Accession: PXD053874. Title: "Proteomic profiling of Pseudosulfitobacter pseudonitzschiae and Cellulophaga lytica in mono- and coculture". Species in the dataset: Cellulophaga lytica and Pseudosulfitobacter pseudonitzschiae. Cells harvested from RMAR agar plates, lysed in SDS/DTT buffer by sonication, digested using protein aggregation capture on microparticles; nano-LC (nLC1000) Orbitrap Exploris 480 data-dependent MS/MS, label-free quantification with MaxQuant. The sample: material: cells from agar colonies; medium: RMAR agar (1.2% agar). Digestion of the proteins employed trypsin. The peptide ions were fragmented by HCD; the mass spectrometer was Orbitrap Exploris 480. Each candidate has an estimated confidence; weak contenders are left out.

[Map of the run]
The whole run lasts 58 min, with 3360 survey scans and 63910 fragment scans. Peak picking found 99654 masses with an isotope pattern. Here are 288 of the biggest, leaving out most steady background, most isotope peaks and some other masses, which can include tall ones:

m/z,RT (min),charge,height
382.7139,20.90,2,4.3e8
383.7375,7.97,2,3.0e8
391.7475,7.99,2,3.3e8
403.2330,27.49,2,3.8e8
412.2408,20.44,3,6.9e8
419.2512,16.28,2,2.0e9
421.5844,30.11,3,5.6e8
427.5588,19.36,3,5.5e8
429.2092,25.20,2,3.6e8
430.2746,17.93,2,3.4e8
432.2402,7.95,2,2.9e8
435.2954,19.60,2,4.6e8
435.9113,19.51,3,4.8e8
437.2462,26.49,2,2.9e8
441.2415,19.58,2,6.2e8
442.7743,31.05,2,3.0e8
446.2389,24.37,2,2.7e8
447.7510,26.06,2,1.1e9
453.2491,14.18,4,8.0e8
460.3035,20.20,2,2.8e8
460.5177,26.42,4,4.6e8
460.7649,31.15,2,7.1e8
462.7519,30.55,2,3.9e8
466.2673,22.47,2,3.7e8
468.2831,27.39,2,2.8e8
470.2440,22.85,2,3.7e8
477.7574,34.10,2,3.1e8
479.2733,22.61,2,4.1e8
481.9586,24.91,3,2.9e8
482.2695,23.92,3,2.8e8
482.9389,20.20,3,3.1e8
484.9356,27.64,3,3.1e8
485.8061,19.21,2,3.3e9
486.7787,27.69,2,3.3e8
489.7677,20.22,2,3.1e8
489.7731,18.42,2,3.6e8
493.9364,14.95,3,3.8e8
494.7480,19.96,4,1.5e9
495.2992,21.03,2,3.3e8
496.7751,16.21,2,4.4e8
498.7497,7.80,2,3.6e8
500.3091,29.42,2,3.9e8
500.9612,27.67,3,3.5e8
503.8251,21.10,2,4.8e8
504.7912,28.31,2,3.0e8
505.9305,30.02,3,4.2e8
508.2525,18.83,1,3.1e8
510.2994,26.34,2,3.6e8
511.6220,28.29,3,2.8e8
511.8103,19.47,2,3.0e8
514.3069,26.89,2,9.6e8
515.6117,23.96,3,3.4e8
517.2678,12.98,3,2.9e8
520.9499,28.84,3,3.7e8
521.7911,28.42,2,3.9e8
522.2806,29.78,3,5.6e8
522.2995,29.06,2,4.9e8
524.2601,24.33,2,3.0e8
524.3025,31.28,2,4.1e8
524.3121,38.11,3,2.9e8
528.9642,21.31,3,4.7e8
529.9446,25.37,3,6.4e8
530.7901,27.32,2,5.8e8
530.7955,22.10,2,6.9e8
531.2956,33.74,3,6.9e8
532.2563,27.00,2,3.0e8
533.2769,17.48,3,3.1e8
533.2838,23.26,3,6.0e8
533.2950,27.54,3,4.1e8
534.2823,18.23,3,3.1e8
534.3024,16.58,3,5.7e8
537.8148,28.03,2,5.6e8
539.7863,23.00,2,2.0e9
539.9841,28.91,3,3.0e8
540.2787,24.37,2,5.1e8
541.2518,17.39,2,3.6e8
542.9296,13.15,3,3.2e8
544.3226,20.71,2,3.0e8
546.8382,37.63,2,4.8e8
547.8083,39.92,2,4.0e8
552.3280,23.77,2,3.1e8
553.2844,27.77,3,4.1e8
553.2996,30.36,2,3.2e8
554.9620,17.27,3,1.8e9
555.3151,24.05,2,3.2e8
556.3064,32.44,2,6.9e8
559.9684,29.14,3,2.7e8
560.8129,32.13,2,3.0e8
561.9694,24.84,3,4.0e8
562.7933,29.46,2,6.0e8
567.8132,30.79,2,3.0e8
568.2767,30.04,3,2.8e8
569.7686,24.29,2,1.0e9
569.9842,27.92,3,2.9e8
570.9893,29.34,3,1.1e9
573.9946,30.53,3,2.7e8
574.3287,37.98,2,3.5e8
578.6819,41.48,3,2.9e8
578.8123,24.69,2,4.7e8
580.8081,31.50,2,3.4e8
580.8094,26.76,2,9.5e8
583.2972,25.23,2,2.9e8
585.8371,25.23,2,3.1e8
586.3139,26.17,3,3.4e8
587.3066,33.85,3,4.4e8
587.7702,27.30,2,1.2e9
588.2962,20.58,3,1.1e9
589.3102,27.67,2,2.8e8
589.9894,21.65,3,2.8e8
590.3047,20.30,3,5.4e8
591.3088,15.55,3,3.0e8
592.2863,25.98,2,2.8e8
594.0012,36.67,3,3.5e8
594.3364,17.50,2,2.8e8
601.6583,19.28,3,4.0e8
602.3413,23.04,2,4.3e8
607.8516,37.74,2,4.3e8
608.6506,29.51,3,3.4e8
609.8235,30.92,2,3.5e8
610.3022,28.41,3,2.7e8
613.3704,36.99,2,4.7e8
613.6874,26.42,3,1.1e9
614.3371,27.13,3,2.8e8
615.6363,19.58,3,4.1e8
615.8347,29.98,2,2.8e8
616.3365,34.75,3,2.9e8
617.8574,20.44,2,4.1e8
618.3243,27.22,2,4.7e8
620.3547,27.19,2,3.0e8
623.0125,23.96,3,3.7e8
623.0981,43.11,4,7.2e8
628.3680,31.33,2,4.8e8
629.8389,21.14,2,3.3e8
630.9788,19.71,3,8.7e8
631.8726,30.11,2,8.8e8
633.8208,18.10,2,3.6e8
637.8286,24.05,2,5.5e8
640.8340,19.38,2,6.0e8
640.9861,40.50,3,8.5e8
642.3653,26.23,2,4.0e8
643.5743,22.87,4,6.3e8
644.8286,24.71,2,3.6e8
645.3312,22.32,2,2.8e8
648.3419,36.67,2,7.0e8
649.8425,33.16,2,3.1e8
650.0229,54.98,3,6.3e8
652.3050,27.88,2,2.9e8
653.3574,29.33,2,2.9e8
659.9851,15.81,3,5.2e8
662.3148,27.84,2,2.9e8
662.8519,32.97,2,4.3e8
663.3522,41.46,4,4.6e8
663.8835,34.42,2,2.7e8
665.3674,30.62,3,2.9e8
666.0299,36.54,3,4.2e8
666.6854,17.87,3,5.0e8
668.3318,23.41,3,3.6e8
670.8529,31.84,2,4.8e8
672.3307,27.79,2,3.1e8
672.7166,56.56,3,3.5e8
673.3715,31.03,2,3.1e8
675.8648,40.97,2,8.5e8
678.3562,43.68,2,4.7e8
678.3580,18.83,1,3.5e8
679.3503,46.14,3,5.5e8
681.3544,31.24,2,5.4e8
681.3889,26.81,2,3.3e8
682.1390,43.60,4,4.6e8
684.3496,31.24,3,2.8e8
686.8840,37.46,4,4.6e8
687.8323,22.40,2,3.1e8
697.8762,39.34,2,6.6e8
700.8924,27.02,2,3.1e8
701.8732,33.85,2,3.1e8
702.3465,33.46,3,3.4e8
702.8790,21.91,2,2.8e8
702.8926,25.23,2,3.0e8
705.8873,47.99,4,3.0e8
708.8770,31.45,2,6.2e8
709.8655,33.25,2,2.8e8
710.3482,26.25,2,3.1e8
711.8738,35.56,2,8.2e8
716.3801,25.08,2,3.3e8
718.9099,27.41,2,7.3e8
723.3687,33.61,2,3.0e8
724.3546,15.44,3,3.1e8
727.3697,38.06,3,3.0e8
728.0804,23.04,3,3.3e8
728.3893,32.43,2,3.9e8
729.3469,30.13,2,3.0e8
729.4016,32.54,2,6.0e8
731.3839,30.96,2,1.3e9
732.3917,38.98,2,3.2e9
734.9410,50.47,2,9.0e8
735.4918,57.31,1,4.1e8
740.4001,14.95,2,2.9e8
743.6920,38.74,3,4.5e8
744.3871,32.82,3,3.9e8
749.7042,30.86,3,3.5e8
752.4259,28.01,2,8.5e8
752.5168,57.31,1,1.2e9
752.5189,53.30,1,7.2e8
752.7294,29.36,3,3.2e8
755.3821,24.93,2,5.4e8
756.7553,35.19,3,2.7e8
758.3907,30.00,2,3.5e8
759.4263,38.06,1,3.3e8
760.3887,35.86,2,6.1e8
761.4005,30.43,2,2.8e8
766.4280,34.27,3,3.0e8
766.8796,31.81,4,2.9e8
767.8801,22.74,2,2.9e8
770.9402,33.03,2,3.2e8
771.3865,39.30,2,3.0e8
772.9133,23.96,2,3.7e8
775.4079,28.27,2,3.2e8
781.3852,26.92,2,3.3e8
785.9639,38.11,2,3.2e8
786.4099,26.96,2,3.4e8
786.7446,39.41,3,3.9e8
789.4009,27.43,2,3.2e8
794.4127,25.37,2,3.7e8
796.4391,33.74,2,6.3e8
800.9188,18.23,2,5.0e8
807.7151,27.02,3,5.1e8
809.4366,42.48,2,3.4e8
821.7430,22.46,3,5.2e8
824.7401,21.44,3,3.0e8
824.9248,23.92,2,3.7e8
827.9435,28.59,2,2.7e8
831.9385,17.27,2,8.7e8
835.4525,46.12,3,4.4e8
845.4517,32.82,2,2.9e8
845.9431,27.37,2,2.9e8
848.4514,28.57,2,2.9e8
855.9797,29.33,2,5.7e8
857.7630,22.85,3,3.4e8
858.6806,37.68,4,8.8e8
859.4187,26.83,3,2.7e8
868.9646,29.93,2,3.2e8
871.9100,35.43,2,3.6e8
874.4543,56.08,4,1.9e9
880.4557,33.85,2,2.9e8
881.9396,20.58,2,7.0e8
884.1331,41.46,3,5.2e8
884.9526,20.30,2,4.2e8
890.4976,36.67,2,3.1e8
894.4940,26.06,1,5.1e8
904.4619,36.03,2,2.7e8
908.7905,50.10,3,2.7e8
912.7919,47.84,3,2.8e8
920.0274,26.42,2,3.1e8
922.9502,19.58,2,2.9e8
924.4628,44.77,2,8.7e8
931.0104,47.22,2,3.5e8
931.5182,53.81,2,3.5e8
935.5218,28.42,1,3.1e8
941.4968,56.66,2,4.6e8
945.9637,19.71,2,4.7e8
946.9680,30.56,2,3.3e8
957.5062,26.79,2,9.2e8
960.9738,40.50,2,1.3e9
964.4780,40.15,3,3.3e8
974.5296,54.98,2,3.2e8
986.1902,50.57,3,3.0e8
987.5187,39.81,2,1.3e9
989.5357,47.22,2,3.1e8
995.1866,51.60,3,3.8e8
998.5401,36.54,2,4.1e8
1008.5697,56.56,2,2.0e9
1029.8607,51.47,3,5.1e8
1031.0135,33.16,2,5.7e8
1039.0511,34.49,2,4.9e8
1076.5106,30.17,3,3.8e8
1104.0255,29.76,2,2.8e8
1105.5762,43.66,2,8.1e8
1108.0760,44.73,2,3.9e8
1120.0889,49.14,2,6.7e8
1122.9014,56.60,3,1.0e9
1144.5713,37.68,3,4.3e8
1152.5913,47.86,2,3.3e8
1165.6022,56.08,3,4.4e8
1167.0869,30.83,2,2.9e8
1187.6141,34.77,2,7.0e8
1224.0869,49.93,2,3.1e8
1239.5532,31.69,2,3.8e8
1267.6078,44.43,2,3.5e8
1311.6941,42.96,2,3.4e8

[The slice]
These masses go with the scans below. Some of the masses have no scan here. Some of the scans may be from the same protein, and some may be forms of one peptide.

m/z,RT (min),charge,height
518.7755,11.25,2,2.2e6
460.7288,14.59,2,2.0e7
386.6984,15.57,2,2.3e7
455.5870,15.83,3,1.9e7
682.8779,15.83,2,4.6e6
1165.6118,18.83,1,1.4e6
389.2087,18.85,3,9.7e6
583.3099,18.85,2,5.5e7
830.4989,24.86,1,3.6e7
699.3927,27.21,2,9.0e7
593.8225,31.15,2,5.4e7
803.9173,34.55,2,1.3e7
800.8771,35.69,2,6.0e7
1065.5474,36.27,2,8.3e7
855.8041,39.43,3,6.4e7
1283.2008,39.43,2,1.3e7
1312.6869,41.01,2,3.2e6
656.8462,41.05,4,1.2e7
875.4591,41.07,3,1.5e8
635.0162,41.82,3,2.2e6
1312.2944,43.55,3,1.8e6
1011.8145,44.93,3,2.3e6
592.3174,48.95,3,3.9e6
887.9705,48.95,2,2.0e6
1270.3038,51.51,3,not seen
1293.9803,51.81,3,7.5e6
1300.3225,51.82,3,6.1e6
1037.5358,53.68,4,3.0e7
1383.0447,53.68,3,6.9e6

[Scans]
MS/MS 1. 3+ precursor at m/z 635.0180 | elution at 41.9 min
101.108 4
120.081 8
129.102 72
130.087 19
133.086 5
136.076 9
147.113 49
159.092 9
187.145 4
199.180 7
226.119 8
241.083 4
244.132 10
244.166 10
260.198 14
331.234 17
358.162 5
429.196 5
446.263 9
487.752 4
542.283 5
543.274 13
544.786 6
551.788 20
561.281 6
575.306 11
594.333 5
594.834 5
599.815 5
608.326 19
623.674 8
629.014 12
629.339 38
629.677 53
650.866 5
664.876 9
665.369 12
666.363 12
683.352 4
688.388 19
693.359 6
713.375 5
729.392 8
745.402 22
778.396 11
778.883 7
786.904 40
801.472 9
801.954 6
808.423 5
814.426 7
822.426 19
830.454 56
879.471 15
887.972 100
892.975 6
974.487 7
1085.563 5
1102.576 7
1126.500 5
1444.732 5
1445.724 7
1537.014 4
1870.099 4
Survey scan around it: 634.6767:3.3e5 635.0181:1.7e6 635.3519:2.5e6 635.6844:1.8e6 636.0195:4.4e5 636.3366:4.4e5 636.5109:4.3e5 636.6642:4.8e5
Top hit: KDGLFREGAQILEDALK (99%)
Matched peaks:
101.108: a1
120.081: immonium F
129.102: y1-H2O
130.087: y1-NH3
147.113: y1
226.119: b2-H2O
244.132: b2
260.198: y2
331.234: y3
358.162: int. LED
429.196: int. LEDA
446.263: y4
487.752: b9++
543.274: b10-NH3++
551.788: b10++
575.306: y5
599.815: b11-NH3++
608.326: b11++
629.014: p-H2O+++
629.339: p-NH3+++
629.677: p-NH3+++ iso1
664.876: b12++
688.388: y6
729.392: b13++
745.402: y13++
778.396: b14-NH3++
786.904: b14++
801.472: y7
801.954: y14++
822.426: b15++
830.454: y15++
879.471: y16-NH3++
887.972: y16++
1102.576: b10

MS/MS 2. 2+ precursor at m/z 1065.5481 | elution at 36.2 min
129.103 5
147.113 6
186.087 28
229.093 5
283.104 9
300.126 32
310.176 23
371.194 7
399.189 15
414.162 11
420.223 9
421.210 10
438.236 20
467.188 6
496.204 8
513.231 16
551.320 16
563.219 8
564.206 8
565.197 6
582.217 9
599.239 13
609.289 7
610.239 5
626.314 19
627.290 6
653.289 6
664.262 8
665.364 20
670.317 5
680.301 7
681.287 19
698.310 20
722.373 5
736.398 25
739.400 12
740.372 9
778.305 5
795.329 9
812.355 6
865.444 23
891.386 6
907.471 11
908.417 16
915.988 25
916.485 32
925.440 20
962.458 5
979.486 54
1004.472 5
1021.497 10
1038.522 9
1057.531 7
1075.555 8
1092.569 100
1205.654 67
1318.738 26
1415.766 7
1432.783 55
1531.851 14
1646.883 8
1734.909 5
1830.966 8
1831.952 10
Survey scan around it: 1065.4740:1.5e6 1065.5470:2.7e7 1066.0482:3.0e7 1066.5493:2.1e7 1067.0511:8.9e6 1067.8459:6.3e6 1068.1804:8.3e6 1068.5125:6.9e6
Top hit: ANNPSDVNLILNEANLQYK (99%)
Matched peaks:
129.103: y1-H2O
147.113: y1
186.087: b2
229.093: int. NN
283.104: b3-NH3
310.176: y2
399.189: int. PSDV
414.162: int. NPSD
420.223: y3-H2O
421.210: y3-NH3
438.236: y3
467.188: b5-NH3
513.231: int. PSDVN
551.320: y4
582.217: b6-NH3
599.239: b6
626.314: int. PSDVNL
665.364: y5
670.317: a7
680.301: b7-H2O
681.287: b7-NH3
698.310: b7
736.398: y6
795.329: b8-NH3
812.355: b8
865.444: y7
907.471: y16-NH3++
908.417: b9-NH3
915.988: y16++
916.485: y16++ iso1
925.440: b9
962.458: y8-NH3
979.486: y8
1021.497: b10-NH3
1038.522: b10
1092.569: y9
1205.654: y10
1318.738: y11
1415.766: y12-NH3
1432.783: y12
1531.851: y13
1646.883: y14
1830.966: y16

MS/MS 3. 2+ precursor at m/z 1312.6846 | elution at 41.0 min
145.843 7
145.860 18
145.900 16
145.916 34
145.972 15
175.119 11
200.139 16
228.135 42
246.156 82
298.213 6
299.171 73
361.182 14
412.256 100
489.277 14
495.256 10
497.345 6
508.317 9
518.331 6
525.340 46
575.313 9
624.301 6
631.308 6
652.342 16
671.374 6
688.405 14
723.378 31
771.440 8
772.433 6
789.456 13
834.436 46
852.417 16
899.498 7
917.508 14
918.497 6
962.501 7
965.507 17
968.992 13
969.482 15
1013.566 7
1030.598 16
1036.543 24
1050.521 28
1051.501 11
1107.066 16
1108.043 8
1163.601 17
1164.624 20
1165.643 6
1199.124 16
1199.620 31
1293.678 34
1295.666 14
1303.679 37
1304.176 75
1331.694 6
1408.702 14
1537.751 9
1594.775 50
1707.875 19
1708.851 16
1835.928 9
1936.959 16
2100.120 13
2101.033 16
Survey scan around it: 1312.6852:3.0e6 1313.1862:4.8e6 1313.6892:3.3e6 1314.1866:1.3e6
Top hit: NIALIYTQLGEDEKALEAYKDAR (99%)
Matched peaks:
175.119: y1
200.139: a2
228.135: b2
246.156: y2
298.213: int. IAL
299.171: b3
361.182: y3
412.256: b4
489.277: y4
497.345: a5
508.317: b5-NH3
525.340: b5
652.342: y5
671.374: b6-NH3
688.405: b6
723.378: y6
771.440: b7-H2O
772.433: b7-NH3
789.456: b7
852.417: y7
899.498: b8-H2O
917.508: b8
965.507: y8
968.992: y17++
1013.566: b9-NH3
1030.598: b9
1036.543: y9
1050.521: y18++
1107.066: y19++
1163.601: y20++
1164.624: y10
1199.124: y21++
1199.620: b11-NH3
1293.678: y11
1303.679: p-H2O++
1304.176: p-NH3++
1331.694: b12
1408.702: y12
1537.751: y13
1594.775: y14
1707.875: y15
1835.928: y16
1936.959: y17

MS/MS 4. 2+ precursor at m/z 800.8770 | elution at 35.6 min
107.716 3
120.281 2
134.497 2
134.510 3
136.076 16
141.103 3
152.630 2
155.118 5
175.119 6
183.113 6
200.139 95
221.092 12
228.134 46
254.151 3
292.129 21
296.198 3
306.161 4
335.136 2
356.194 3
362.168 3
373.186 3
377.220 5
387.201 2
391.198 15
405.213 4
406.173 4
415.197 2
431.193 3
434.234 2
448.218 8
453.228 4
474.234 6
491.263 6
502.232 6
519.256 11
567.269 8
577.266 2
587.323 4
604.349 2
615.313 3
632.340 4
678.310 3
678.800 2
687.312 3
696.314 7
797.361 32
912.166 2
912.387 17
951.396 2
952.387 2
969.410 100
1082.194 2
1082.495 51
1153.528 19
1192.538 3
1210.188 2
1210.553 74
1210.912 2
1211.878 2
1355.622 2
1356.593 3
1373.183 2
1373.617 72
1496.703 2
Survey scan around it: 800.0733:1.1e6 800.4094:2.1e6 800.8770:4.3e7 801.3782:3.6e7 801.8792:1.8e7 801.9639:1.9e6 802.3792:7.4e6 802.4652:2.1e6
Top hit: NIYGALGDTENFMR (99%)
Matched peaks:
136.076: immonium Y
175.119: y1
200.139: a2
221.092: int. YG
228.134: b2
292.129: int. YGA
306.161: y2
373.186: b3-H2O
391.198: b3
405.213: int. IYGA
431.193: b4-NH3
448.218: b4
453.228: y3
491.263: a5
502.232: b5-NH3
519.256: b5
567.269: y4
577.266: y10++
604.349: a6
615.313: b6-NH3
632.340: b6
678.310: y5-H2O
678.800: y12-NH3++
687.312: y12++
696.314: y5
797.361: y6
912.387: y7
951.396: y8-H2O
952.387: y8-NH3
969.410: y8
1082.495: y9
1153.528: y10
1192.538: y11-H2O
1210.553: y11
1356.593: y12-NH3
1373.617: y12

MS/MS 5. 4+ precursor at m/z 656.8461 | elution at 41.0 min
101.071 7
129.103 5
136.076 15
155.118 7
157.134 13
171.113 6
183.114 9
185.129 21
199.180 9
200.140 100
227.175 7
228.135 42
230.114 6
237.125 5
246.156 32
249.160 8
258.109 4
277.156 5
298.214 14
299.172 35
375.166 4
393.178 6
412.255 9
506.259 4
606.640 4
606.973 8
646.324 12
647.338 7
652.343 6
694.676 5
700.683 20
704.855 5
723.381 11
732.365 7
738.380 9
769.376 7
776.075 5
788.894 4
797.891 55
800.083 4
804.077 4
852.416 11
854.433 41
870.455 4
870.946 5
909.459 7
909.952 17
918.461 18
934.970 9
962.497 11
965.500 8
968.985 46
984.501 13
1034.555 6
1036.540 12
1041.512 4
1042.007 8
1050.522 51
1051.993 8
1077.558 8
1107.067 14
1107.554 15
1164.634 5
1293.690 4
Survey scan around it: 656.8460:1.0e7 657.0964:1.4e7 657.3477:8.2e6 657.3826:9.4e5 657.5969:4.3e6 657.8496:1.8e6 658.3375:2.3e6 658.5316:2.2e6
The same neutral mass as scan 3, in a different charge state and at about the same time. Shared peaks include scan 3's y7, y8, y9, y10, y11, y17++, y18++ and y19++.
Top hit: NIALIYTQLGEDEKALEAYKDAR (99%)
Matched peaks:
101.071: immonium Q
136.076: immonium Y
157.134: int. IA-CO
171.113: int. LG
185.129: int. IA
199.180: int. LI-CO
200.140: a2
227.175: int. LI
228.135: b2
230.114: int. TQ
246.156: y2
249.160: int. IY-CO
277.156: int. IY
298.214: int. IAL
299.172: b3
375.166: int. YTQ-H2O
393.178: int. YTQ
412.255: b4
506.259: int. IYTQ
646.324: y17+++
647.338: y11++
652.343: y5
700.683: y18+++
704.855: y12++
723.381: y6
738.380: y19+++
769.376: y13++
776.075: y20+++
788.894: y14-H2O++
797.891: y14++
852.416: y7
854.433: y15++
909.459: y16-H2O++
909.952: y16-NH3++
918.461: y16++
965.500: y8
968.985: y17++
1036.540: y9
1041.512: y18-H2O++
1042.007: y18-NH3++
1050.522: y18++
1107.067: y19++
1164.634: y10
1293.690: y11

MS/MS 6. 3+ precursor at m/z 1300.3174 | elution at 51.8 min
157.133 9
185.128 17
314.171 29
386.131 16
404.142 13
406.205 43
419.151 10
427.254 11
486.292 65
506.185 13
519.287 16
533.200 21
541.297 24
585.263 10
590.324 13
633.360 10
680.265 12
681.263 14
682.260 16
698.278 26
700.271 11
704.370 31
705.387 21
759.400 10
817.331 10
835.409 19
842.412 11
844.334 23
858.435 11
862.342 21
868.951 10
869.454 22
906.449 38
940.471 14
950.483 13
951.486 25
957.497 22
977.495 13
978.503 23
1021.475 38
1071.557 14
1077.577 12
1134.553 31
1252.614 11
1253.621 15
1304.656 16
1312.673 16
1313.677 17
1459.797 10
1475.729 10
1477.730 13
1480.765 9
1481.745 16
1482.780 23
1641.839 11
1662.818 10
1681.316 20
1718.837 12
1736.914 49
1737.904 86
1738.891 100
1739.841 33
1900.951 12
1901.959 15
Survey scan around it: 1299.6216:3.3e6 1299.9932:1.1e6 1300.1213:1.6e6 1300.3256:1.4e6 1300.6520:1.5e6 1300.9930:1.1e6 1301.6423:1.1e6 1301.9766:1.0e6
Top hit: AIELNP(ox)GYVNAQLNLSTTYVNEGNGLIDAMNALGSSR picked at isotope +3 (90%)
Matched peaks:
157.133: a2
185.128: b2
314.171: b3
406.205: y4
427.254: b4
519.287: y5
541.297: b5
590.324: y6
704.370: y7
835.409: y8
906.449: y9
1021.475: y10
1134.553: y11
1304.656: y13
1475.729: y15

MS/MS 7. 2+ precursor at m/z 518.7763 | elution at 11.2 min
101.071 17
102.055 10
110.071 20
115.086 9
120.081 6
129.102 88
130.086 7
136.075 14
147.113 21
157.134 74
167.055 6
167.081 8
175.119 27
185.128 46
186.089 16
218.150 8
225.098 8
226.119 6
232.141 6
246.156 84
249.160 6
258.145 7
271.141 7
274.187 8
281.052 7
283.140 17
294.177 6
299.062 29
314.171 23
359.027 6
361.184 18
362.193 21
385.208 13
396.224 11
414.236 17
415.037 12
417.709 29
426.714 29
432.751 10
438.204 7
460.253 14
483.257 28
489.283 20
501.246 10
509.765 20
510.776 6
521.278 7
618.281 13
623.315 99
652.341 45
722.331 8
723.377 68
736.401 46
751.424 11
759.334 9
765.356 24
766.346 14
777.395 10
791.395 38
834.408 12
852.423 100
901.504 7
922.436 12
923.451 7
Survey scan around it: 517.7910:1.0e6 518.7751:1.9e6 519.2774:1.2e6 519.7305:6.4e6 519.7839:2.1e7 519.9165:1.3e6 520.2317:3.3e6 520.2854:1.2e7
Against scan 3, the neutral mass is about 1587.82 Da lighter. Recurring here: that scan's y1, y2, y3, y4, y5, y6 and y7.
Top hit: ALEAYKDAR (99%)
Matched peaks:
102.055: immonium E
136.075: immonium Y
157.134: a2
175.119: y1
185.128: b2
246.156: y2
314.171: b3
361.184: y3
362.193: y6++
385.208: b4
417.709: y7-H2O++
426.714: y7++
483.257: y8++
489.283: y4
509.765: p-H2O++
652.341: y5
723.377: y6
791.395: b7
834.408: y7-H2O
852.423: y7

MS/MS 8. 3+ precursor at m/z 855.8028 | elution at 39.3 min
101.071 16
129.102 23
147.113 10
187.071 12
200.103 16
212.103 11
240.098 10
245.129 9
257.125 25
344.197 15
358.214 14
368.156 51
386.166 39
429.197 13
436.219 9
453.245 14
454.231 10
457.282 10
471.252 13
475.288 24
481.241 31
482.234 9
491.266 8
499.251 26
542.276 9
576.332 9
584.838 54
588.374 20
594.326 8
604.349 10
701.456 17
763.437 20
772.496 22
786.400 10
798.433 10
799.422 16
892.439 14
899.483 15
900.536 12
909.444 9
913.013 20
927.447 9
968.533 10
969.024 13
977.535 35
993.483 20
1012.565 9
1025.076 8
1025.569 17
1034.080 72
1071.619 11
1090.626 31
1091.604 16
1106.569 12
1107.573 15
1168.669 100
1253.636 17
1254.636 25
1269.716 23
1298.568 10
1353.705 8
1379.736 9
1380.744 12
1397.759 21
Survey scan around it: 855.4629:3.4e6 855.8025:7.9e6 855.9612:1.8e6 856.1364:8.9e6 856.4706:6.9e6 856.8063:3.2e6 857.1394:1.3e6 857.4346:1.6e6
Top hit: EGAQILEDALKQTPGNQALLSQLK (99%)
Matched peaks:
101.071: immonium Q
129.102: y1-H2O
147.113: y1
187.071: b2
200.103: int. AQ
240.098: b3-H2O
257.125: int. GAQ
368.156: b4-H2O
386.166: b4
429.197: int. LEDA
457.282: y4-H2O
475.288: y4
481.241: b5-H2O
499.251: b5
576.332: y11-NH3++
584.838: y11++
588.374: y5
594.326: b6-H2O
701.456: y6
763.437: y14++
772.496: y7
913.013: y17++
927.447: b9
968.533: y18-H2O++
969.024: y18-NH3++
977.535: y18++
1025.076: y19-H2O++
1025.569: y19-NH3++
1034.080: y19++
1071.619: y10
1090.626: y20++
1168.669: y11
1269.716: y12
1380.744: y13-NH3
1397.759: y13

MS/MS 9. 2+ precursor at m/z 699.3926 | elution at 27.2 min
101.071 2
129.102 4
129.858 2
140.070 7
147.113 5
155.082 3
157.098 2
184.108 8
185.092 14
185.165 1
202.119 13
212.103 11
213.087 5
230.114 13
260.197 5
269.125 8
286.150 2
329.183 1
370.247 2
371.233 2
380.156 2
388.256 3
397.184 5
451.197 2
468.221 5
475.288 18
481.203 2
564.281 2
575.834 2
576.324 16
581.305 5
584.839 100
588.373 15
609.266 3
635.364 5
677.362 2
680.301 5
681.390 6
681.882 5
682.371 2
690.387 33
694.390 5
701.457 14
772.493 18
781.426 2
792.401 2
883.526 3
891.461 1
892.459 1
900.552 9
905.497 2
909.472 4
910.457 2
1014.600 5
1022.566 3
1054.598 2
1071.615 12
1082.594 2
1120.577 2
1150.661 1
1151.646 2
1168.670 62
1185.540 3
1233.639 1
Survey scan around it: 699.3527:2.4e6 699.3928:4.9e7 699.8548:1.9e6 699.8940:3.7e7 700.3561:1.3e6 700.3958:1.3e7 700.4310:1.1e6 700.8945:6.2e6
Compared with scan 8, the neutral mass is about 1167.62 Da lighter. Shared peaks include that scan's y1, y4, y5, y6, y7, y10, y11 and y11++.
Top hit: QTPGNQALLSQLK (99%)
Matched peaks:
101.071: a1
129.102: y1-H2O
147.113: y1
155.082: int. PG
202.119: a2
212.103: b2-H2O
213.087: b2-NH3
230.114: b2
260.197: y2
269.125: int. PGN
329.183: int. LSQ
370.247: y3-H2O
371.233: y3-NH3
388.256: y3
397.184: int. PGNQ
468.221: int. PGNQA
475.288: y4
481.203: b5-NH3
575.834: y11-H2O++
576.324: y11-NH3++
581.305: int. PGNQAL
584.839: y11++
588.373: y5
609.266: b6-NH3
635.364: y12++
680.301: b7-NH3
690.387: p-H2O++
701.457: y6
772.493: y7
792.401: b8-H2O
883.526: y8-NH3
900.552: y8
1014.600: y9
1054.598: y10-NH3
1071.615: y10
1120.577: b11-H2O
1150.661: y11-H2O
1151.646: y11-NH3
1168.670: y11

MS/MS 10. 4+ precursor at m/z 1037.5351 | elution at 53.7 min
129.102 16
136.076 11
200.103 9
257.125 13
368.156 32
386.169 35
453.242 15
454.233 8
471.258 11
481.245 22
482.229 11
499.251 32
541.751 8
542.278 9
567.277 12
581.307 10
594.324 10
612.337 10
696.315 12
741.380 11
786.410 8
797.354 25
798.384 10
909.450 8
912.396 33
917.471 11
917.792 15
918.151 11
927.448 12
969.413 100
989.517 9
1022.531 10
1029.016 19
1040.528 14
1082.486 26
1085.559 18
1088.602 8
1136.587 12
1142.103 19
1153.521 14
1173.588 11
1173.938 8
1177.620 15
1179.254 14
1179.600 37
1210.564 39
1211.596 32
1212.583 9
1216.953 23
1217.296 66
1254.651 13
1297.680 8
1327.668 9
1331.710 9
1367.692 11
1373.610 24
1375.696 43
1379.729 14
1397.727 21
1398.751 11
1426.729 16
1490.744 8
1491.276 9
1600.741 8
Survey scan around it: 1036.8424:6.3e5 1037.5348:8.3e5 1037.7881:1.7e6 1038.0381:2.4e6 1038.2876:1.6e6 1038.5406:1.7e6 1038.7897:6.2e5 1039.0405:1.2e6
Against scan 8, this peptide measures about 1581.72 Da heavier. Shared peaks include that scan's b4, b5 and b9. Shifted by that mass, divided by the ion's charge: scan 8's y11++ to 1375.696 (y25++ here).
Top hit: EGAQILEDALKQTPGNQALLSQLKNIYGALGDTENFMR (99%)
Matched peaks:
136.076: immonium Y
200.103: int. AQ
257.125: int. GAQ
368.156: b4-H2O
386.169: b4
471.258: a5
481.245: b5-H2O
482.229: b5-NH3
499.251: b5
541.751: y9++
567.277: y4
581.307: int. PGNQAL
594.324: b6-H2O
612.337: b6
696.315: y5
741.380: b7
797.354: y6
912.396: y7
917.471: y25+++
927.448: b9
969.413: y8
989.517: b19++
1022.531: b29+++
1029.016: y18++
1040.528: b10
1082.486: y9
1085.559: y19++
1142.103: y20++
1153.521: y10
1177.620: y21++
1179.254: y32+++
1210.564: y11
1216.953: y33+++
1217.296: y33+++ iso1
1254.651: y34+++
1373.610: y12
1375.696: y25++
1379.729: b13-H2O
1397.727: b13
1600.741: y14

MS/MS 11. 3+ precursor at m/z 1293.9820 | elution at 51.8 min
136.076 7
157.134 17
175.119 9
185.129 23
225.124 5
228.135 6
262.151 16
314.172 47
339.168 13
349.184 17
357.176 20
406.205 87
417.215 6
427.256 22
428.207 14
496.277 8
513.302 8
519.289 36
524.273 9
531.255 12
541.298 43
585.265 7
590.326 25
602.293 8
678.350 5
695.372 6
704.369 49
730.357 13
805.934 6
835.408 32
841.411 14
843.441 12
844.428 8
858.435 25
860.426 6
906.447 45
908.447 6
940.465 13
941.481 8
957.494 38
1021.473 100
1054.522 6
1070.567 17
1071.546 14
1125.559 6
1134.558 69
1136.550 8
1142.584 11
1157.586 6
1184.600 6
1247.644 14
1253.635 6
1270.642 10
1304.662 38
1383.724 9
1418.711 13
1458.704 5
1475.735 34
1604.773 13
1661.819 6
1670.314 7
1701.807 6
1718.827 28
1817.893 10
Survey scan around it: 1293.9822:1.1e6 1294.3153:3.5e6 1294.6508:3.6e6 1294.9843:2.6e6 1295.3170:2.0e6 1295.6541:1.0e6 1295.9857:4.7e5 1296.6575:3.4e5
Top hit: AIELNPGYVNAQLNLSTTYVNEGNGLIDAMNALGSSR (99%)
Matched peaks:
136.076: immonium Y
157.134: a2
175.119: y1
185.129: b2
228.135: int. LN
262.151: y2
314.172: b3
339.168: int. ELN-H2O
349.184: y3
357.176: int. ELN
406.205: y4
417.215: int. PGYV
427.256: b4
513.302: a5
519.289: y5
524.273: b5-NH3
531.255: int. PGYVN
541.298: b5
590.326: y6
602.293: int. PGYVNA
678.350: b7-NH3
695.372: b7
704.369: y7
835.408: y8
841.411: b8-NH3
858.435: b8
906.447: y9
1021.473: y10
1054.522: b10-NH3
1071.546: b10
1125.559: b11-NH3
1134.558: y11
1142.584: b11
1247.644: y12
1270.642: b12
1304.662: y13
1383.724: b13
1418.711: y14
1458.704: y15-NH3
1475.735: y15
1604.773: y16
1661.819: y32-NH3++
1670.314: y32++
1718.827: y17
1817.893: y18

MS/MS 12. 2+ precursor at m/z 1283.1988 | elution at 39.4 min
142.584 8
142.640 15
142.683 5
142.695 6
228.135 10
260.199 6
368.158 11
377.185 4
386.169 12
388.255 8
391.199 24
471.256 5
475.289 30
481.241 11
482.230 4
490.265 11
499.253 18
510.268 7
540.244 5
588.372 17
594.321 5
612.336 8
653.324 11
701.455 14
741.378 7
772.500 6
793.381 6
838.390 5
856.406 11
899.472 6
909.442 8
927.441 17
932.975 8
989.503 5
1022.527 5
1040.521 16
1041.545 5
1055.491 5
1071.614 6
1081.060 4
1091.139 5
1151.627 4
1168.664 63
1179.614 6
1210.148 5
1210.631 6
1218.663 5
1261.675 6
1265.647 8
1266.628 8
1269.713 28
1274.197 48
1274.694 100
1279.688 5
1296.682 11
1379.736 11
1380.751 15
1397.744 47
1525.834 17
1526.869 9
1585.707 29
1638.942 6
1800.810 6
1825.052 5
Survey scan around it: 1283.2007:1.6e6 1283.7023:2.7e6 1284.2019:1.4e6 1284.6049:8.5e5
The same neutral mass as scan 8, at another charge and at about the same time. Recurring here: that scan's b9, y4, y5, y6, y7, y10, y11 and y12.
Top hit: EGAQILEDALKQTPGNQALLSQLK (99%)
Matched peaks:
260.199: y2
368.158: b4-H2O
386.169: b4
388.255: y3
471.256: a5
475.289: y4
481.241: b5-H2O
482.230: b5-NH3
499.253: b5
588.372: y5
594.321: b6-H2O
612.336: b6
701.455: y6
741.378: b7
772.500: y7
838.390: b8-H2O
856.406: b8
909.442: b9-H2O
927.441: b9
932.975: b18++
989.503: b19++
1022.527: b10-H2O
1040.521: b10
1071.614: y10
1081.060: b21-NH3++
1151.627: y11-NH3
1168.664: y11
1210.148: b23++
1218.663: y23++
1269.713: y12
1274.197: p-H2O++
1274.694: p-NH3++
1296.682: b12
1379.736: b13-H2O
1380.751: y13-NH3
1397.744: b13
1638.942: y15
Probably mixed in: INYVYINTPGDNFLSTEDAYTR, 2+, precursor 1283.61. Ions: b2 228.135, b3 391.199, b4 490.265, y4 510.268, y14 1585.707, y16 1800.810

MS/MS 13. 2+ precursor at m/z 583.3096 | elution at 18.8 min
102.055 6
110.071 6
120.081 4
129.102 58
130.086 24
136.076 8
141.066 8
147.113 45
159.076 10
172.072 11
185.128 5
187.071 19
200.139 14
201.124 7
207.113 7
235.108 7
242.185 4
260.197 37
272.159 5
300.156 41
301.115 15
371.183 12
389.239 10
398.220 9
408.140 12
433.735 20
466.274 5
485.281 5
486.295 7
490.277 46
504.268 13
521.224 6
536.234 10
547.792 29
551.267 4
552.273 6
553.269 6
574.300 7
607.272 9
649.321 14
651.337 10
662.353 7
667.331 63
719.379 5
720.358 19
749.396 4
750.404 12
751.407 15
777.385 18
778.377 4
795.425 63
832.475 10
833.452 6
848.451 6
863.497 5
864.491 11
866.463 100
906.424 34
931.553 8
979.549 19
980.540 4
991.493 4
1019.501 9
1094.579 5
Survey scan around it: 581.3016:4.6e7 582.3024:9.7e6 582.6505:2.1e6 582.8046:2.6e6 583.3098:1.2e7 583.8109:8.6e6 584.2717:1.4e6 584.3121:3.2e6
Top hit: ADIAKYDELK (99%)
Matched peaks:
102.055: immonium E
129.102: y1-H2O
130.086: y1-NH3
136.076: immonium Y
147.113: y1
159.076: a2
185.128: int. IA
187.071: b2
200.139: int. AK
242.185: y2-H2O
260.197: y2
272.159: a3
300.156: b3
389.239: y3
398.220: y6++
408.140: int. YDE
433.735: y7++
490.277: y8++
504.268: y4
521.224: int. YDEL
536.234: int. KYDE
547.792: y9++
574.300: p-H2O++
649.321: y5-H2O
662.353: b6
667.331: y5
777.385: b7
795.425: y6
848.451: y7-H2O
866.463: y7
906.424: b8
979.549: y8
1019.501: b9
1094.579: y9

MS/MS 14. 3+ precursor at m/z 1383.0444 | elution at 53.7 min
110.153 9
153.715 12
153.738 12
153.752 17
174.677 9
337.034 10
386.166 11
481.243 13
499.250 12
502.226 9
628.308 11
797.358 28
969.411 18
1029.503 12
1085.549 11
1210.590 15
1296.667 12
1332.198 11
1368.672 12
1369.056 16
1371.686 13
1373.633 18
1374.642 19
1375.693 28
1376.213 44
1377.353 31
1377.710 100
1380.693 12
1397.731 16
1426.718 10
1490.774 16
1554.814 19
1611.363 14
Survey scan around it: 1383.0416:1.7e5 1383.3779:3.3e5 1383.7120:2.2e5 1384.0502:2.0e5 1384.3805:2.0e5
The same neutral mass as scan 10, at another charge and at about the same time. Recurring here: that scan's b4, b5, b13, y6, y8, y12, y19++ and y25++.
Top hit: EGAQILEDALKQTPGNQALLSQLKNIYGALGDTENFMR (60%)
Matched peaks:
386.166: b4
481.243: b5-H2O
499.250: b5
797.358: y6
969.411: y8
1085.549: y19++
1296.667: b12
1373.633: y12
1374.642: y12 iso1
1375.693: y25++
1377.353: p-NH3+++
1380.693: b13-NH3
1397.731: b13

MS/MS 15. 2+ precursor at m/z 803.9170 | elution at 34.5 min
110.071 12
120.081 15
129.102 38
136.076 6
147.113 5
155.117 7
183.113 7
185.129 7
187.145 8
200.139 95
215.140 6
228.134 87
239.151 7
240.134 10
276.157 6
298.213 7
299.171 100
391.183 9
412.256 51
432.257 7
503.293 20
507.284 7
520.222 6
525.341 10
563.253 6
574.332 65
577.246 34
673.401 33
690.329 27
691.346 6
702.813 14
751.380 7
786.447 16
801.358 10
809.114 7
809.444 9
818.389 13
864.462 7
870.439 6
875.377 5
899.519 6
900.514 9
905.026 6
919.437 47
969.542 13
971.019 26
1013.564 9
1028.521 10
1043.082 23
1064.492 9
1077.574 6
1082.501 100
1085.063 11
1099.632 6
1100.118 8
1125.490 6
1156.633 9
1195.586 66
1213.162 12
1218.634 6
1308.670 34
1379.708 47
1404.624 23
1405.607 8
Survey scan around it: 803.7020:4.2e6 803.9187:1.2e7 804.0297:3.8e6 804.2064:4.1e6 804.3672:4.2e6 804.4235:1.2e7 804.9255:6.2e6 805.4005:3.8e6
Relative to scan 3, this peptide measures about 1017.54 Da lighter. Shared peaks include scan 3's b2, b3, b4 and b5. Shifted by that mass: that scan's y13 to 520.222 (y4 here), y14 to 577.246 (y5 here), y15 to 690.329 (y6 here), y16 to 818.389 (y7 here), y17 to 919.437 (y8 here).
Top hit: NIALIYTQLGEDEK (90%)
Matched peaks:
129.102: y1-H2O
136.076: immonium Y
147.113: y1
185.129: int. IA
200.139: a2
228.134: b2
276.157: y2
298.213: int. IAL
299.171: b3
391.183: y3
412.256: b4
520.222: y4
525.341: b5
577.246: y5
690.329: y6
801.358: y7-NH3
818.389: y7
919.437: y8
1013.564: b9-NH3
1064.492: y9-H2O
1082.501: y9
1195.586: y10
1308.670: y11
1379.708: y12
Probably mixed in: ITSKEVQINIFEIKRPEVDANLVAASVAR, 4+, precursor 803.45. Ions: b2 215.140, y4 432.257, y5 503.293, y6 574.332, y7 673.401, b8 899.519

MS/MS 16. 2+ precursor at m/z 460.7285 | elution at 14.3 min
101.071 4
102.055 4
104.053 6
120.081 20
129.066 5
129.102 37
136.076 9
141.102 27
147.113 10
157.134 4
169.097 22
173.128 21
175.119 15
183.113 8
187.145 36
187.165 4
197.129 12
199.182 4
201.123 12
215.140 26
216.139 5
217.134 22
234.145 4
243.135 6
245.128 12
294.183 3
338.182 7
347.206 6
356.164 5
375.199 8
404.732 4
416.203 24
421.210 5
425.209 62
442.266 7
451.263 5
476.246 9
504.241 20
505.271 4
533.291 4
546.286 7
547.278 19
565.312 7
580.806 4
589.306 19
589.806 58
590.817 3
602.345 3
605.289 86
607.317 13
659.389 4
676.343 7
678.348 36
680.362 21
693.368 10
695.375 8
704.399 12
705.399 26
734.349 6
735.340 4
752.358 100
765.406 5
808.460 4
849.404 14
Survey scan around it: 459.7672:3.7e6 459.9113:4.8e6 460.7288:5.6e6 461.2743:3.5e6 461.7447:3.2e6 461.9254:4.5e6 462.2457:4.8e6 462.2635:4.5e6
Top hit: ELMAEATR (70%)
Matched peaks:
102.055: a1
104.053: immonium M
175.119: y1
215.140: a2
243.135: b2
347.206: y3
356.164: b3-H2O
476.246: y4
547.278: y5

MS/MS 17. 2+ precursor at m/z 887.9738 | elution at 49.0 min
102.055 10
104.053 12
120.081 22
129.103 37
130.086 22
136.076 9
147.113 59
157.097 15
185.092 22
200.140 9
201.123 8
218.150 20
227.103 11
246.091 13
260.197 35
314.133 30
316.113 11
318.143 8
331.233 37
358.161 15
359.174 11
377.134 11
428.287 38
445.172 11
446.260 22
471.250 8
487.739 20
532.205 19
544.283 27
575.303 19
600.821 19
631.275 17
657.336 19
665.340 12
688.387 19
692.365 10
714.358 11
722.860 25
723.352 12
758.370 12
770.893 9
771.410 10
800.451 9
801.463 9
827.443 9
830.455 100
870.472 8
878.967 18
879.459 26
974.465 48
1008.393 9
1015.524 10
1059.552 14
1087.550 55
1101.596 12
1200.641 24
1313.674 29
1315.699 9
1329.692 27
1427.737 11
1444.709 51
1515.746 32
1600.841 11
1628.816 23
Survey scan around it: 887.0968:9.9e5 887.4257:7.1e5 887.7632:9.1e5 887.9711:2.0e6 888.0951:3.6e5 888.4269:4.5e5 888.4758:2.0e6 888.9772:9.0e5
Relative to scan 1, the neutral mass is about 128.10 Da lighter. Shared peaks include that scan's y1, y2, y3, y4, y5, y6, y7 and y15++. Shifted by that mass, divided by the ion's charge: scan 1's b10 to 974.465 (b9 here), b10++ to 487.739 (b9++ here), b11++ to 544.283 (b10++ here), b12++ to 600.821 (b11++ here), b13++ to 665.340 (b12++ here).
Top hit: DGLFREGAQILEDALK (99%)
Matched peaks:
102.055: immonium E
120.081: immonium F
129.103: y1-H2O
130.086: y1-NH3
147.113: y1
260.197: y2
316.113: int. EDA
331.233: y3
358.161: int. LED
446.260: y4
487.739: b9++
544.283: b10++
575.303: y5
600.821: b11++
665.340: b12++
688.387: y6
722.860: b13++
758.370: b14++
801.463: y7
830.455: y15++
878.967: p-H2O++
879.459: p-NH3++
974.465: b9
1059.552: a10
1087.550: b10
1200.641: b11
1329.692: b12
1444.709: b13
1515.746: b14
1600.841: a15
1628.816: b15

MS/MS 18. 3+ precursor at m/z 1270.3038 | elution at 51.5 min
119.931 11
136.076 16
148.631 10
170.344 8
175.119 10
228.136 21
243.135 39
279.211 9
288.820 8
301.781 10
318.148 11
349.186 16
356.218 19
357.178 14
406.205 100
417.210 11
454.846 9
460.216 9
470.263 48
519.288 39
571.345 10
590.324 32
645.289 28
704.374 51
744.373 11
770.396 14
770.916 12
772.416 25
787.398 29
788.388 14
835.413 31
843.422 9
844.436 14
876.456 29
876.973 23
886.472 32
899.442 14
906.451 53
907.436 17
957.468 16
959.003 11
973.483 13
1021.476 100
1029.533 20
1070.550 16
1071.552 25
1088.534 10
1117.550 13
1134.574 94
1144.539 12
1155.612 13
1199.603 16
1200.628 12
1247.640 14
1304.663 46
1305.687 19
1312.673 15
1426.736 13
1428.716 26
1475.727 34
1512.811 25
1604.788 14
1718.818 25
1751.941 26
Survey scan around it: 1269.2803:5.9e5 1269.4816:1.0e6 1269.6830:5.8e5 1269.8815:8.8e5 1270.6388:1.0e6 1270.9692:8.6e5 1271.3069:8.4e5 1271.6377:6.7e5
Compared with scan 11, the neutral mass is about 71.03 Da lighter. Shared peaks include that scan's y9, y10, y11, y12, y13, y15, y16 and y17. Shifted by that mass: scan 11's b3 to 243.135 (b2 here), b4 to 356.218 (b3 here), b5 to 470.263 (b4 here), b8 to 787.398 (b7 here), b11 to 1071.552 (b10 here).
Top hit: IELNPGYVNAQLNLSTTYVNEGNGLIDAMNALGSSR (99%)
Matched peaks:
136.076: immonium Y
175.119: y1
228.136: int. LN
243.135: b2
318.148: int. PGY
349.186: y3
356.218: b3
357.178: int. ELN
406.205: y4
470.263: b4
519.288: y5
590.324: y6
704.374: y7
787.398: b7
835.413: y8
886.472: b8
906.451: y9
1021.476: y10
1071.552: b10
1117.550: y11-NH3
1134.574: y11
1199.603: b11
1247.640: y12
1304.663: y13
1312.673: b12
1426.736: b13
1475.727: y15
1604.788: y16
1718.818: y17

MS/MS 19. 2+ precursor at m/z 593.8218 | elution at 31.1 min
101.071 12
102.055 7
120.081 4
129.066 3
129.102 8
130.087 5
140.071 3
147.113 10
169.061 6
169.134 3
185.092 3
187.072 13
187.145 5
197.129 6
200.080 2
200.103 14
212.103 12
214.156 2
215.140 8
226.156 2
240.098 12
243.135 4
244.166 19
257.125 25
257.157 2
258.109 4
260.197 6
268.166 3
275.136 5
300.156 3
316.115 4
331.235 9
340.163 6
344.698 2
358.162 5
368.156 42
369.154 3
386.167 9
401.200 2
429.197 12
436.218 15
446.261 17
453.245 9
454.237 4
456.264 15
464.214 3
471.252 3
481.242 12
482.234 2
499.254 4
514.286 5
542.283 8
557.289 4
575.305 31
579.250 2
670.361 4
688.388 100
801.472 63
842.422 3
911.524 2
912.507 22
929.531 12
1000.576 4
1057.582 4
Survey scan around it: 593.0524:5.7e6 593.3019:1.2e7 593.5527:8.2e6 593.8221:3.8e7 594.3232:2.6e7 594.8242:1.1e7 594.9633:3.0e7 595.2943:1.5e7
Relative to scan 17, this peptide measures about 588.30 Da lighter. Recurring here: scan 17's y1, y2, y3, y4, y5, y6 and y7. Shifted by that mass: that scan's b9 to 386.167 (b4 here), b10 to 499.254 (b5 here).
Top hit: EGAQILEDALK (99%)
Matched peaks:
101.071: immonium Q
102.055: a1
129.066: int. GA
129.102: y1-H2O
130.087: y1-NH3
147.113: y1
169.061: b2-H2O
187.072: b2
200.103: int. AQ
215.140: int. LE-CO
240.098: b3-H2O
243.135: int. LE
257.125: int. GAQ
258.109: b3
260.197: y2
300.156: int. DAL
316.115: int. EDA
331.235: y3
344.698: y6++
358.162: int. LED
368.156: b4-H2O
386.167: b4
429.197: int. LEDA
446.261: y4
456.264: y8-H2O++
481.242: b5-H2O
499.254: b5
557.289: y5-H2O
575.305: y5
688.388: y6
801.472: y7
911.524: y8-H2O
912.507: y8-NH3
929.531: y8
1000.576: y9
1057.582: y10

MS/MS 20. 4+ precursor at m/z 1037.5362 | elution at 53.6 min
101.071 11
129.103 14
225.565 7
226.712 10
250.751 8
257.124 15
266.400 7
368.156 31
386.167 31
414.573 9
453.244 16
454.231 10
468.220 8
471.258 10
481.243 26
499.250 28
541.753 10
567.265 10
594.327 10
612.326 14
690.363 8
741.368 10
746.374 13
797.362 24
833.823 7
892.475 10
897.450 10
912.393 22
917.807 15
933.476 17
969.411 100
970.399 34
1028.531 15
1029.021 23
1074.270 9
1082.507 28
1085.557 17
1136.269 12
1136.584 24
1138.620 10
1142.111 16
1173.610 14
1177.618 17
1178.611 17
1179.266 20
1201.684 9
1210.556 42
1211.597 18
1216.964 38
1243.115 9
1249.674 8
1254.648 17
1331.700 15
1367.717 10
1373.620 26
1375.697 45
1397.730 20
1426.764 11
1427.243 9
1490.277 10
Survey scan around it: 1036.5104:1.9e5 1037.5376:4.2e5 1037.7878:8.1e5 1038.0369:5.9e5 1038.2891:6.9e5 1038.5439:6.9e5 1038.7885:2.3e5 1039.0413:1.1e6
Same precursor as scan 10 and at about the same time. The peaks in common include scan 10's y18++, y19++, y20++, y21++, y25++, y32+++, y33+++ and y34+++.
Top hit: EGAQILEDALKQTPGNQALLSQLKNIYGALGDTENFMR (90%)
Matched peaks:
101.071: immonium Q
257.124: int. GAQ
368.156: b4-H2O
386.167: b4
468.220: int. PGNQA
471.258: a5
481.243: b5-H2O
499.250: b5
541.753: y9++
567.265: y4
594.327: b6-H2O
612.326: b6
690.363: b13-H2O++
741.368: b7
797.362: y6
897.450: b17++
912.393: y7
969.411: y8
1029.021: y18++
1082.507: y9
1085.557: y19++
1136.269: y31+++
1142.111: y20++
1177.618: y21++
1179.266: y32+++
1210.556: y11
1216.964: y33+++
1254.648: y34+++
1373.620: y12
1375.697: y25++
1397.730: b13
1490.277: y27++

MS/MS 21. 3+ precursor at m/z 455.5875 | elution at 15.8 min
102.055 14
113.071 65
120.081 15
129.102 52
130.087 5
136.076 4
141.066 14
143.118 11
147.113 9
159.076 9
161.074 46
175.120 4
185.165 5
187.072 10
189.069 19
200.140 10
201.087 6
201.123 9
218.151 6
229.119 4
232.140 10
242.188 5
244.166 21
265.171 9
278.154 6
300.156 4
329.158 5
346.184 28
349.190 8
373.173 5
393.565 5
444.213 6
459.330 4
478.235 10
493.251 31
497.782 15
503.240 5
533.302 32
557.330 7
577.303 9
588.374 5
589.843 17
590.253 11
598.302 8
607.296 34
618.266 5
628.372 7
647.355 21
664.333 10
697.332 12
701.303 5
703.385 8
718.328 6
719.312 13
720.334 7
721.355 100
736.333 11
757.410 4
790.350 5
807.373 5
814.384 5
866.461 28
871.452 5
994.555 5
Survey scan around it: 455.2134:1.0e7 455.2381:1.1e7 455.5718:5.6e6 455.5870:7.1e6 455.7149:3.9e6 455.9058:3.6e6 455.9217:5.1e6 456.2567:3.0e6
Compared with scan 13, the neutral mass is about 199.14 Da heavier. The peaks in common include scan 13's b2, b3 and y1. Moved by the same mass, divided by the ion's charge: scan 13's y2 to 459.330 (y4 here), y3 to 588.374 (y5 here), y5 to 866.461 (y7 here), y6 to 994.555 (y8 here), y6++ to 497.782 (y8++ here).
Top hit: ADIAKYDELKAK (99%)
Matched peaks:
102.055: immonium E
129.102: y1-H2O
130.087: y1-NH3
136.076: immonium Y
147.113: y1
159.076: a2
187.072: b2
200.140: y2-H2O
201.123: y2-NH3
218.151: y2
300.156: b3
393.565: y10+++
459.330: y4
497.782: y8++
533.302: y9++
588.374: y5
589.843: y10++
647.355: y11++
866.461: y7
994.555: y8
Probably mixed in: LKESVAENFNGR, 3+, precursor 455.24. Ions: y1 175.120, y2 232.140, b2 242.188, y3 346.184, y4 493.251, b5 557.330, y5 607.296, y6 736.333, b7 757.410, y7 807.373, b8 871.452

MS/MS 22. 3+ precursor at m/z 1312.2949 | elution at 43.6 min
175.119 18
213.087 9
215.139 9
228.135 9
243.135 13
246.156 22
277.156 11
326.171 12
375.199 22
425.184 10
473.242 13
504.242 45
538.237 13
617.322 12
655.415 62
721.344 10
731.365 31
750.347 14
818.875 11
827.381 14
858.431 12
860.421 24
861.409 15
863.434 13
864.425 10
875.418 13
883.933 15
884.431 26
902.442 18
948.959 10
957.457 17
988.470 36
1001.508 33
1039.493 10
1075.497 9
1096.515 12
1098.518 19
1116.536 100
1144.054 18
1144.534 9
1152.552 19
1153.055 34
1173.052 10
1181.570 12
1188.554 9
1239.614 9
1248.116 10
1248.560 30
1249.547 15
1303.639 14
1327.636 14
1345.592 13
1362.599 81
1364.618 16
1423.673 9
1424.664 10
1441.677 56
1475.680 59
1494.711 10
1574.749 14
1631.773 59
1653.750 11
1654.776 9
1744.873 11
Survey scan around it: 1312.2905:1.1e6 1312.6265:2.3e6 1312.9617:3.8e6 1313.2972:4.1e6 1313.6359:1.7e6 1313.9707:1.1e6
Top hit: ELMAEATRVDPNNPDLFYNIGVINMEQENIEEAR (99%)
Matched peaks:
175.119: y1
213.087: int. DP
215.139: a2
228.135: int. NI
243.135: b2
246.156: y2
326.171: int. PDL
375.199: y3
425.184: int. FYN
473.242: int. PDLF
504.242: y4
617.322: y5
721.344: b13++
731.365: y6
750.347: int. PDLFYN
818.875: b15-NH3++
827.381: b15++
864.425: y15-NH3++
875.418: b16-NH3++
884.431: b8-H2O
902.442: b8
957.457: b17++
988.470: y8
1001.508: b9
1098.518: b10-H2O
1116.536: b10
1152.552: b20++
1153.055: b20++ iso1
1248.560: y10
1327.636: b12
1362.599: y11
1423.673: b13-H2O
1424.664: b13-H2O iso1
1441.677: b13
1475.680: y12
1574.749: y13
1631.773: y14
1653.750: b15

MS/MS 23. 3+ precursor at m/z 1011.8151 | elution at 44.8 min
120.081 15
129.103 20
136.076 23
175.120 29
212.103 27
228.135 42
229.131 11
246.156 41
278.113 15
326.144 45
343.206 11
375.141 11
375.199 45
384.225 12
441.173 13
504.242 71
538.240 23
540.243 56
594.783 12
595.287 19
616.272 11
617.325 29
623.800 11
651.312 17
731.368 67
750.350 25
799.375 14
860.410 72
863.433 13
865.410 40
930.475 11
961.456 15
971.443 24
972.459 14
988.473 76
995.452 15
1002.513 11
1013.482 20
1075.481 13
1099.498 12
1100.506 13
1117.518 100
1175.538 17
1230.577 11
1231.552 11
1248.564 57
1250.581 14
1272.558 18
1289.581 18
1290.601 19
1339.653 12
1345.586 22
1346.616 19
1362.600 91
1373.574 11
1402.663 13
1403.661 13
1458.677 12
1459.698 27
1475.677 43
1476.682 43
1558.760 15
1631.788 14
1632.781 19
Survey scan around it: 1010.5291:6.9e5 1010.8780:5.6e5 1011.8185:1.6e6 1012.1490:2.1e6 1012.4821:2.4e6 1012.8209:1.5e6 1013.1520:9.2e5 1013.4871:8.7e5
Against scan 22, this peptide measures about 901.44 Da lighter. Shared peaks include scan 22's y4, y5, y6, y8, y10, y11, y12 and y14. Moved by the same mass: that scan's b13 to 540.243 (b5 here).
Top hit: VDPNNPDLFYNIGVINMEQENIEEAR (99%)
Matched peaks:
120.081: immonium F
136.076: immonium Y
175.120: y1
212.103: int. PN
228.135: int. NI
229.131: y2-NH3
246.156: y2
278.113: int. YN
375.199: y3
384.225: int. NIGV
441.173: int. DPNN
504.242: y4
540.243: b5
616.272: y10-NH3++
617.325: y5
651.312: int. PNNPDL
731.368: y6
750.350: int. PDLFYN
860.410: y7
865.410: b8
971.443: y8-NH3
988.473: y8
995.452: b9-NH3
1099.498: y9-H2O
1100.506: y9-NH3
1117.518: y9
1175.538: b10
1248.564: y10
1272.558: b11-NH3
1289.581: b11
1345.586: y11-NH3
1362.600: y11
1402.663: b12
1403.661: b12 iso1
1458.677: y12-NH3
1459.698: b13
1475.677: y12
1476.682: y12 iso1
1558.760: b14
1631.788: y14
1632.781: y14 iso1

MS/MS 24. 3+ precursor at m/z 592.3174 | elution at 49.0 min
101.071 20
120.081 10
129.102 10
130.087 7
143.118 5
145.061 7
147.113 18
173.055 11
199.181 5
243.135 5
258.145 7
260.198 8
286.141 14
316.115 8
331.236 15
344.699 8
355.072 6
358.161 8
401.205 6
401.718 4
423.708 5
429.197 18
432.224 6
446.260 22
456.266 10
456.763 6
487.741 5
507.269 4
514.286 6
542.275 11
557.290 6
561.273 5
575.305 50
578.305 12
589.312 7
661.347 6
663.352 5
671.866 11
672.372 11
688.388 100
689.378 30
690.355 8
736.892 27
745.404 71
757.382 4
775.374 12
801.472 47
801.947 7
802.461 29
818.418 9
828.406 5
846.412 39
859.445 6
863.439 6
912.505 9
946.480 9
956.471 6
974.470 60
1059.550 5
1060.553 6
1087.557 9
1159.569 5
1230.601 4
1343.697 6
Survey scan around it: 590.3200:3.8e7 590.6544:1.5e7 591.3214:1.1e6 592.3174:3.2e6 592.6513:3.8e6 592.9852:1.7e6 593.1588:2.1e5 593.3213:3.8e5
The same neutral mass as scan 17, at another charge and at about the same time. Recurring here: scan 17's b10, y1, y2, y3, y4, y5, y6 and y7.
Top hit: DGLFREGAQILEDALK (99%)
Matched peaks:
101.071: immonium Q
120.081: immonium F
129.102: y1-H2O
130.087: y1-NH3
145.061: a2
147.113: y1
173.055: b2
243.135: int. LE
258.145: a3
260.198: y2
286.141: b3
316.115: int. EDA
331.236: y3
344.699: y6++
358.161: int. LED
423.708: b8++
429.197: int. LEDA
446.260: y4
456.266: y8-H2O++
456.763: y8-NH3++
487.741: b9++
557.290: y5-H2O
575.305: y5
589.312: b5
663.352: y12-NH3++
671.866: y12++
672.372: y12++ iso1
688.388: y6
736.892: y13-NH3++
745.404: y13++
775.374: b7
801.472: y7
801.947: y14++
818.418: a8
828.406: b8-H2O
846.412: b8
912.505: y8-NH3
946.480: a9
956.471: b9-H2O
974.470: b9
1087.557: b10

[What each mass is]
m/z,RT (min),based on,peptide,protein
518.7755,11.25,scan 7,ALEAYKDAR,Tetratricopeptide TPR_1 repeat-containing protein (F0RHG6)
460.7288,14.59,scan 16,ELMAEATR (uncertain),"Tetratricopeptide TPR_1 repeat-containing protein (F0RHG6), if the peptide is right"
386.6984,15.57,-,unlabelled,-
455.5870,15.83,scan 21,ADIAKYDELKAK,Tetratricopeptide TPR_1 repeat-containing protein (F0RHG6)
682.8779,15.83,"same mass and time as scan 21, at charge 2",ADIAKYDELKAK,Tetratricopeptide TPR_1 repeat-containing protein (F0RHG6)
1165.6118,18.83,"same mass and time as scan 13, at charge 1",ADIAKYDELK,Tetratricopeptide TPR_1 repeat-containing protein (F0RHG6)
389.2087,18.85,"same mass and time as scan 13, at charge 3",ADIAKYDELK,Tetratricopeptide TPR_1 repeat-containing protein (F0RHG6)
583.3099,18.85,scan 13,ADIAKYDELK,Tetratricopeptide TPR_1 repeat-containing protein (F0RHG6)
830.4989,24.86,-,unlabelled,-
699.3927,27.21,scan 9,QTPGNQALLSQLK,Tetratricopeptide TPR_1 repeat-containing protein (F0RHG6)
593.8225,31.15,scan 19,EGAQILEDALK,Tetratricopeptide TPR_1 repeat-containing protein (F0RHG6)
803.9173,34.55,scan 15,NIALIYTQLGEDEK,Tetratricopeptide TPR_1 repeat-containing protein (F0RHG6)
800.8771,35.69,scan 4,NIYGALGDTENFMR,Tetratricopeptide TPR_1 repeat-containing protein (F0RHG6)
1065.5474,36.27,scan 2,ANNPSDVNLILNEANLQYK,Tetratricopeptide TPR_1 repeat-containing protein (F0RHG6)
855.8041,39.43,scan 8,EGAQILEDALKQTPGNQALLSQLK,Tetratricopeptide TPR_1 repeat-containing protein (F0RHG6)
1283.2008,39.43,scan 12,EGAQILEDALKQTPGNQALLSQLK,Tetratricopeptide TPR_1 repeat-containing protein (F0RHG6)
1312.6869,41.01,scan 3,NIALIYTQLGEDEKALEAYKDAR,Tetratricopeptide TPR_1 repeat-containing protein (F0RHG6)
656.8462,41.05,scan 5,NIALIYTQLGEDEKALEAYKDAR,Tetratricopeptide TPR_1 repeat-containing protein (F0RHG6)
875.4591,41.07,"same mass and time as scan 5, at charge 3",NIALIYTQLGEDEKALEAYKDAR,Tetratricopeptide TPR_1 repeat-containing protein (F0RHG6)
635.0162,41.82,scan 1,KDGLFREGAQILEDALK,Tetratricopeptide TPR_1 repeat-containing protein (F0RHG6)
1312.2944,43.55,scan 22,ELMAEATRVDPNNPDLFYNIGVINMEQENIEEAR,Tetratricopeptide TPR_1 repeat-containing protein (F0RHG6)
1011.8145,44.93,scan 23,VDPNNPDLFYNIGVINMEQENIEEAR,Tetratricopeptide TPR_1 repeat-containing protein (F0RHG6)
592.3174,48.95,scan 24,DGLFREGAQILEDALK,Tetratricopeptide TPR_1 repeat-containing protein (F0RHG6)
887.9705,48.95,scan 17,DGLFREGAQILEDALK,Tetratricopeptide TPR_1 repeat-containing protein (F0RHG6)
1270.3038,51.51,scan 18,IELNPGYVNAQLNLSTTYVNEGNGLIDAMNALGSSR,Tetratricopeptide TPR_1 repeat-containing protein (F0RHG6)
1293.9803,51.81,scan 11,AIELNPGYVNAQLNLSTTYVNEGNGLIDAMNALGSSR,Tetratricopeptide TPR_1 repeat-containing protein (F0RHG6)
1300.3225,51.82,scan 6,AIELNP(ox)GYVNAQLNLSTTYVNEGNGLIDAMNALGSSR picked at isotope +3,Tetratricopeptide TPR_1 repeat-containing protein (F0RHG6)
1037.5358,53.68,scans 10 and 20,EGAQILEDALKQTPGNQALLSQLKNIYGALGDTENFMR,Tetratricopeptide TPR_1 repeat-containing protein (F0RHG6)
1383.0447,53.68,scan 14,EGAQILEDALKQTPGNQALLSQLKNIYGALGDTENFMR (uncertain),"Tetratricopeptide TPR_1 repeat-containing protein (F0RHG6), if the peptide is right"

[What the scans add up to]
- Scans 1, 2, 3, 4, 5, 6, 7, 8, 9, 10, 11, 12, 13, 15, 17, 18, 19, 20, 21, 22, 23 and 24: 17 peptides of Tetratricopeptide TPR_1 repeat-containing protein (Celly_2415, F0RHG6). These scans cover residues 233-274, 283-316 and 322-414 of its 421 residues. Scans 14 and 16 may belong here too.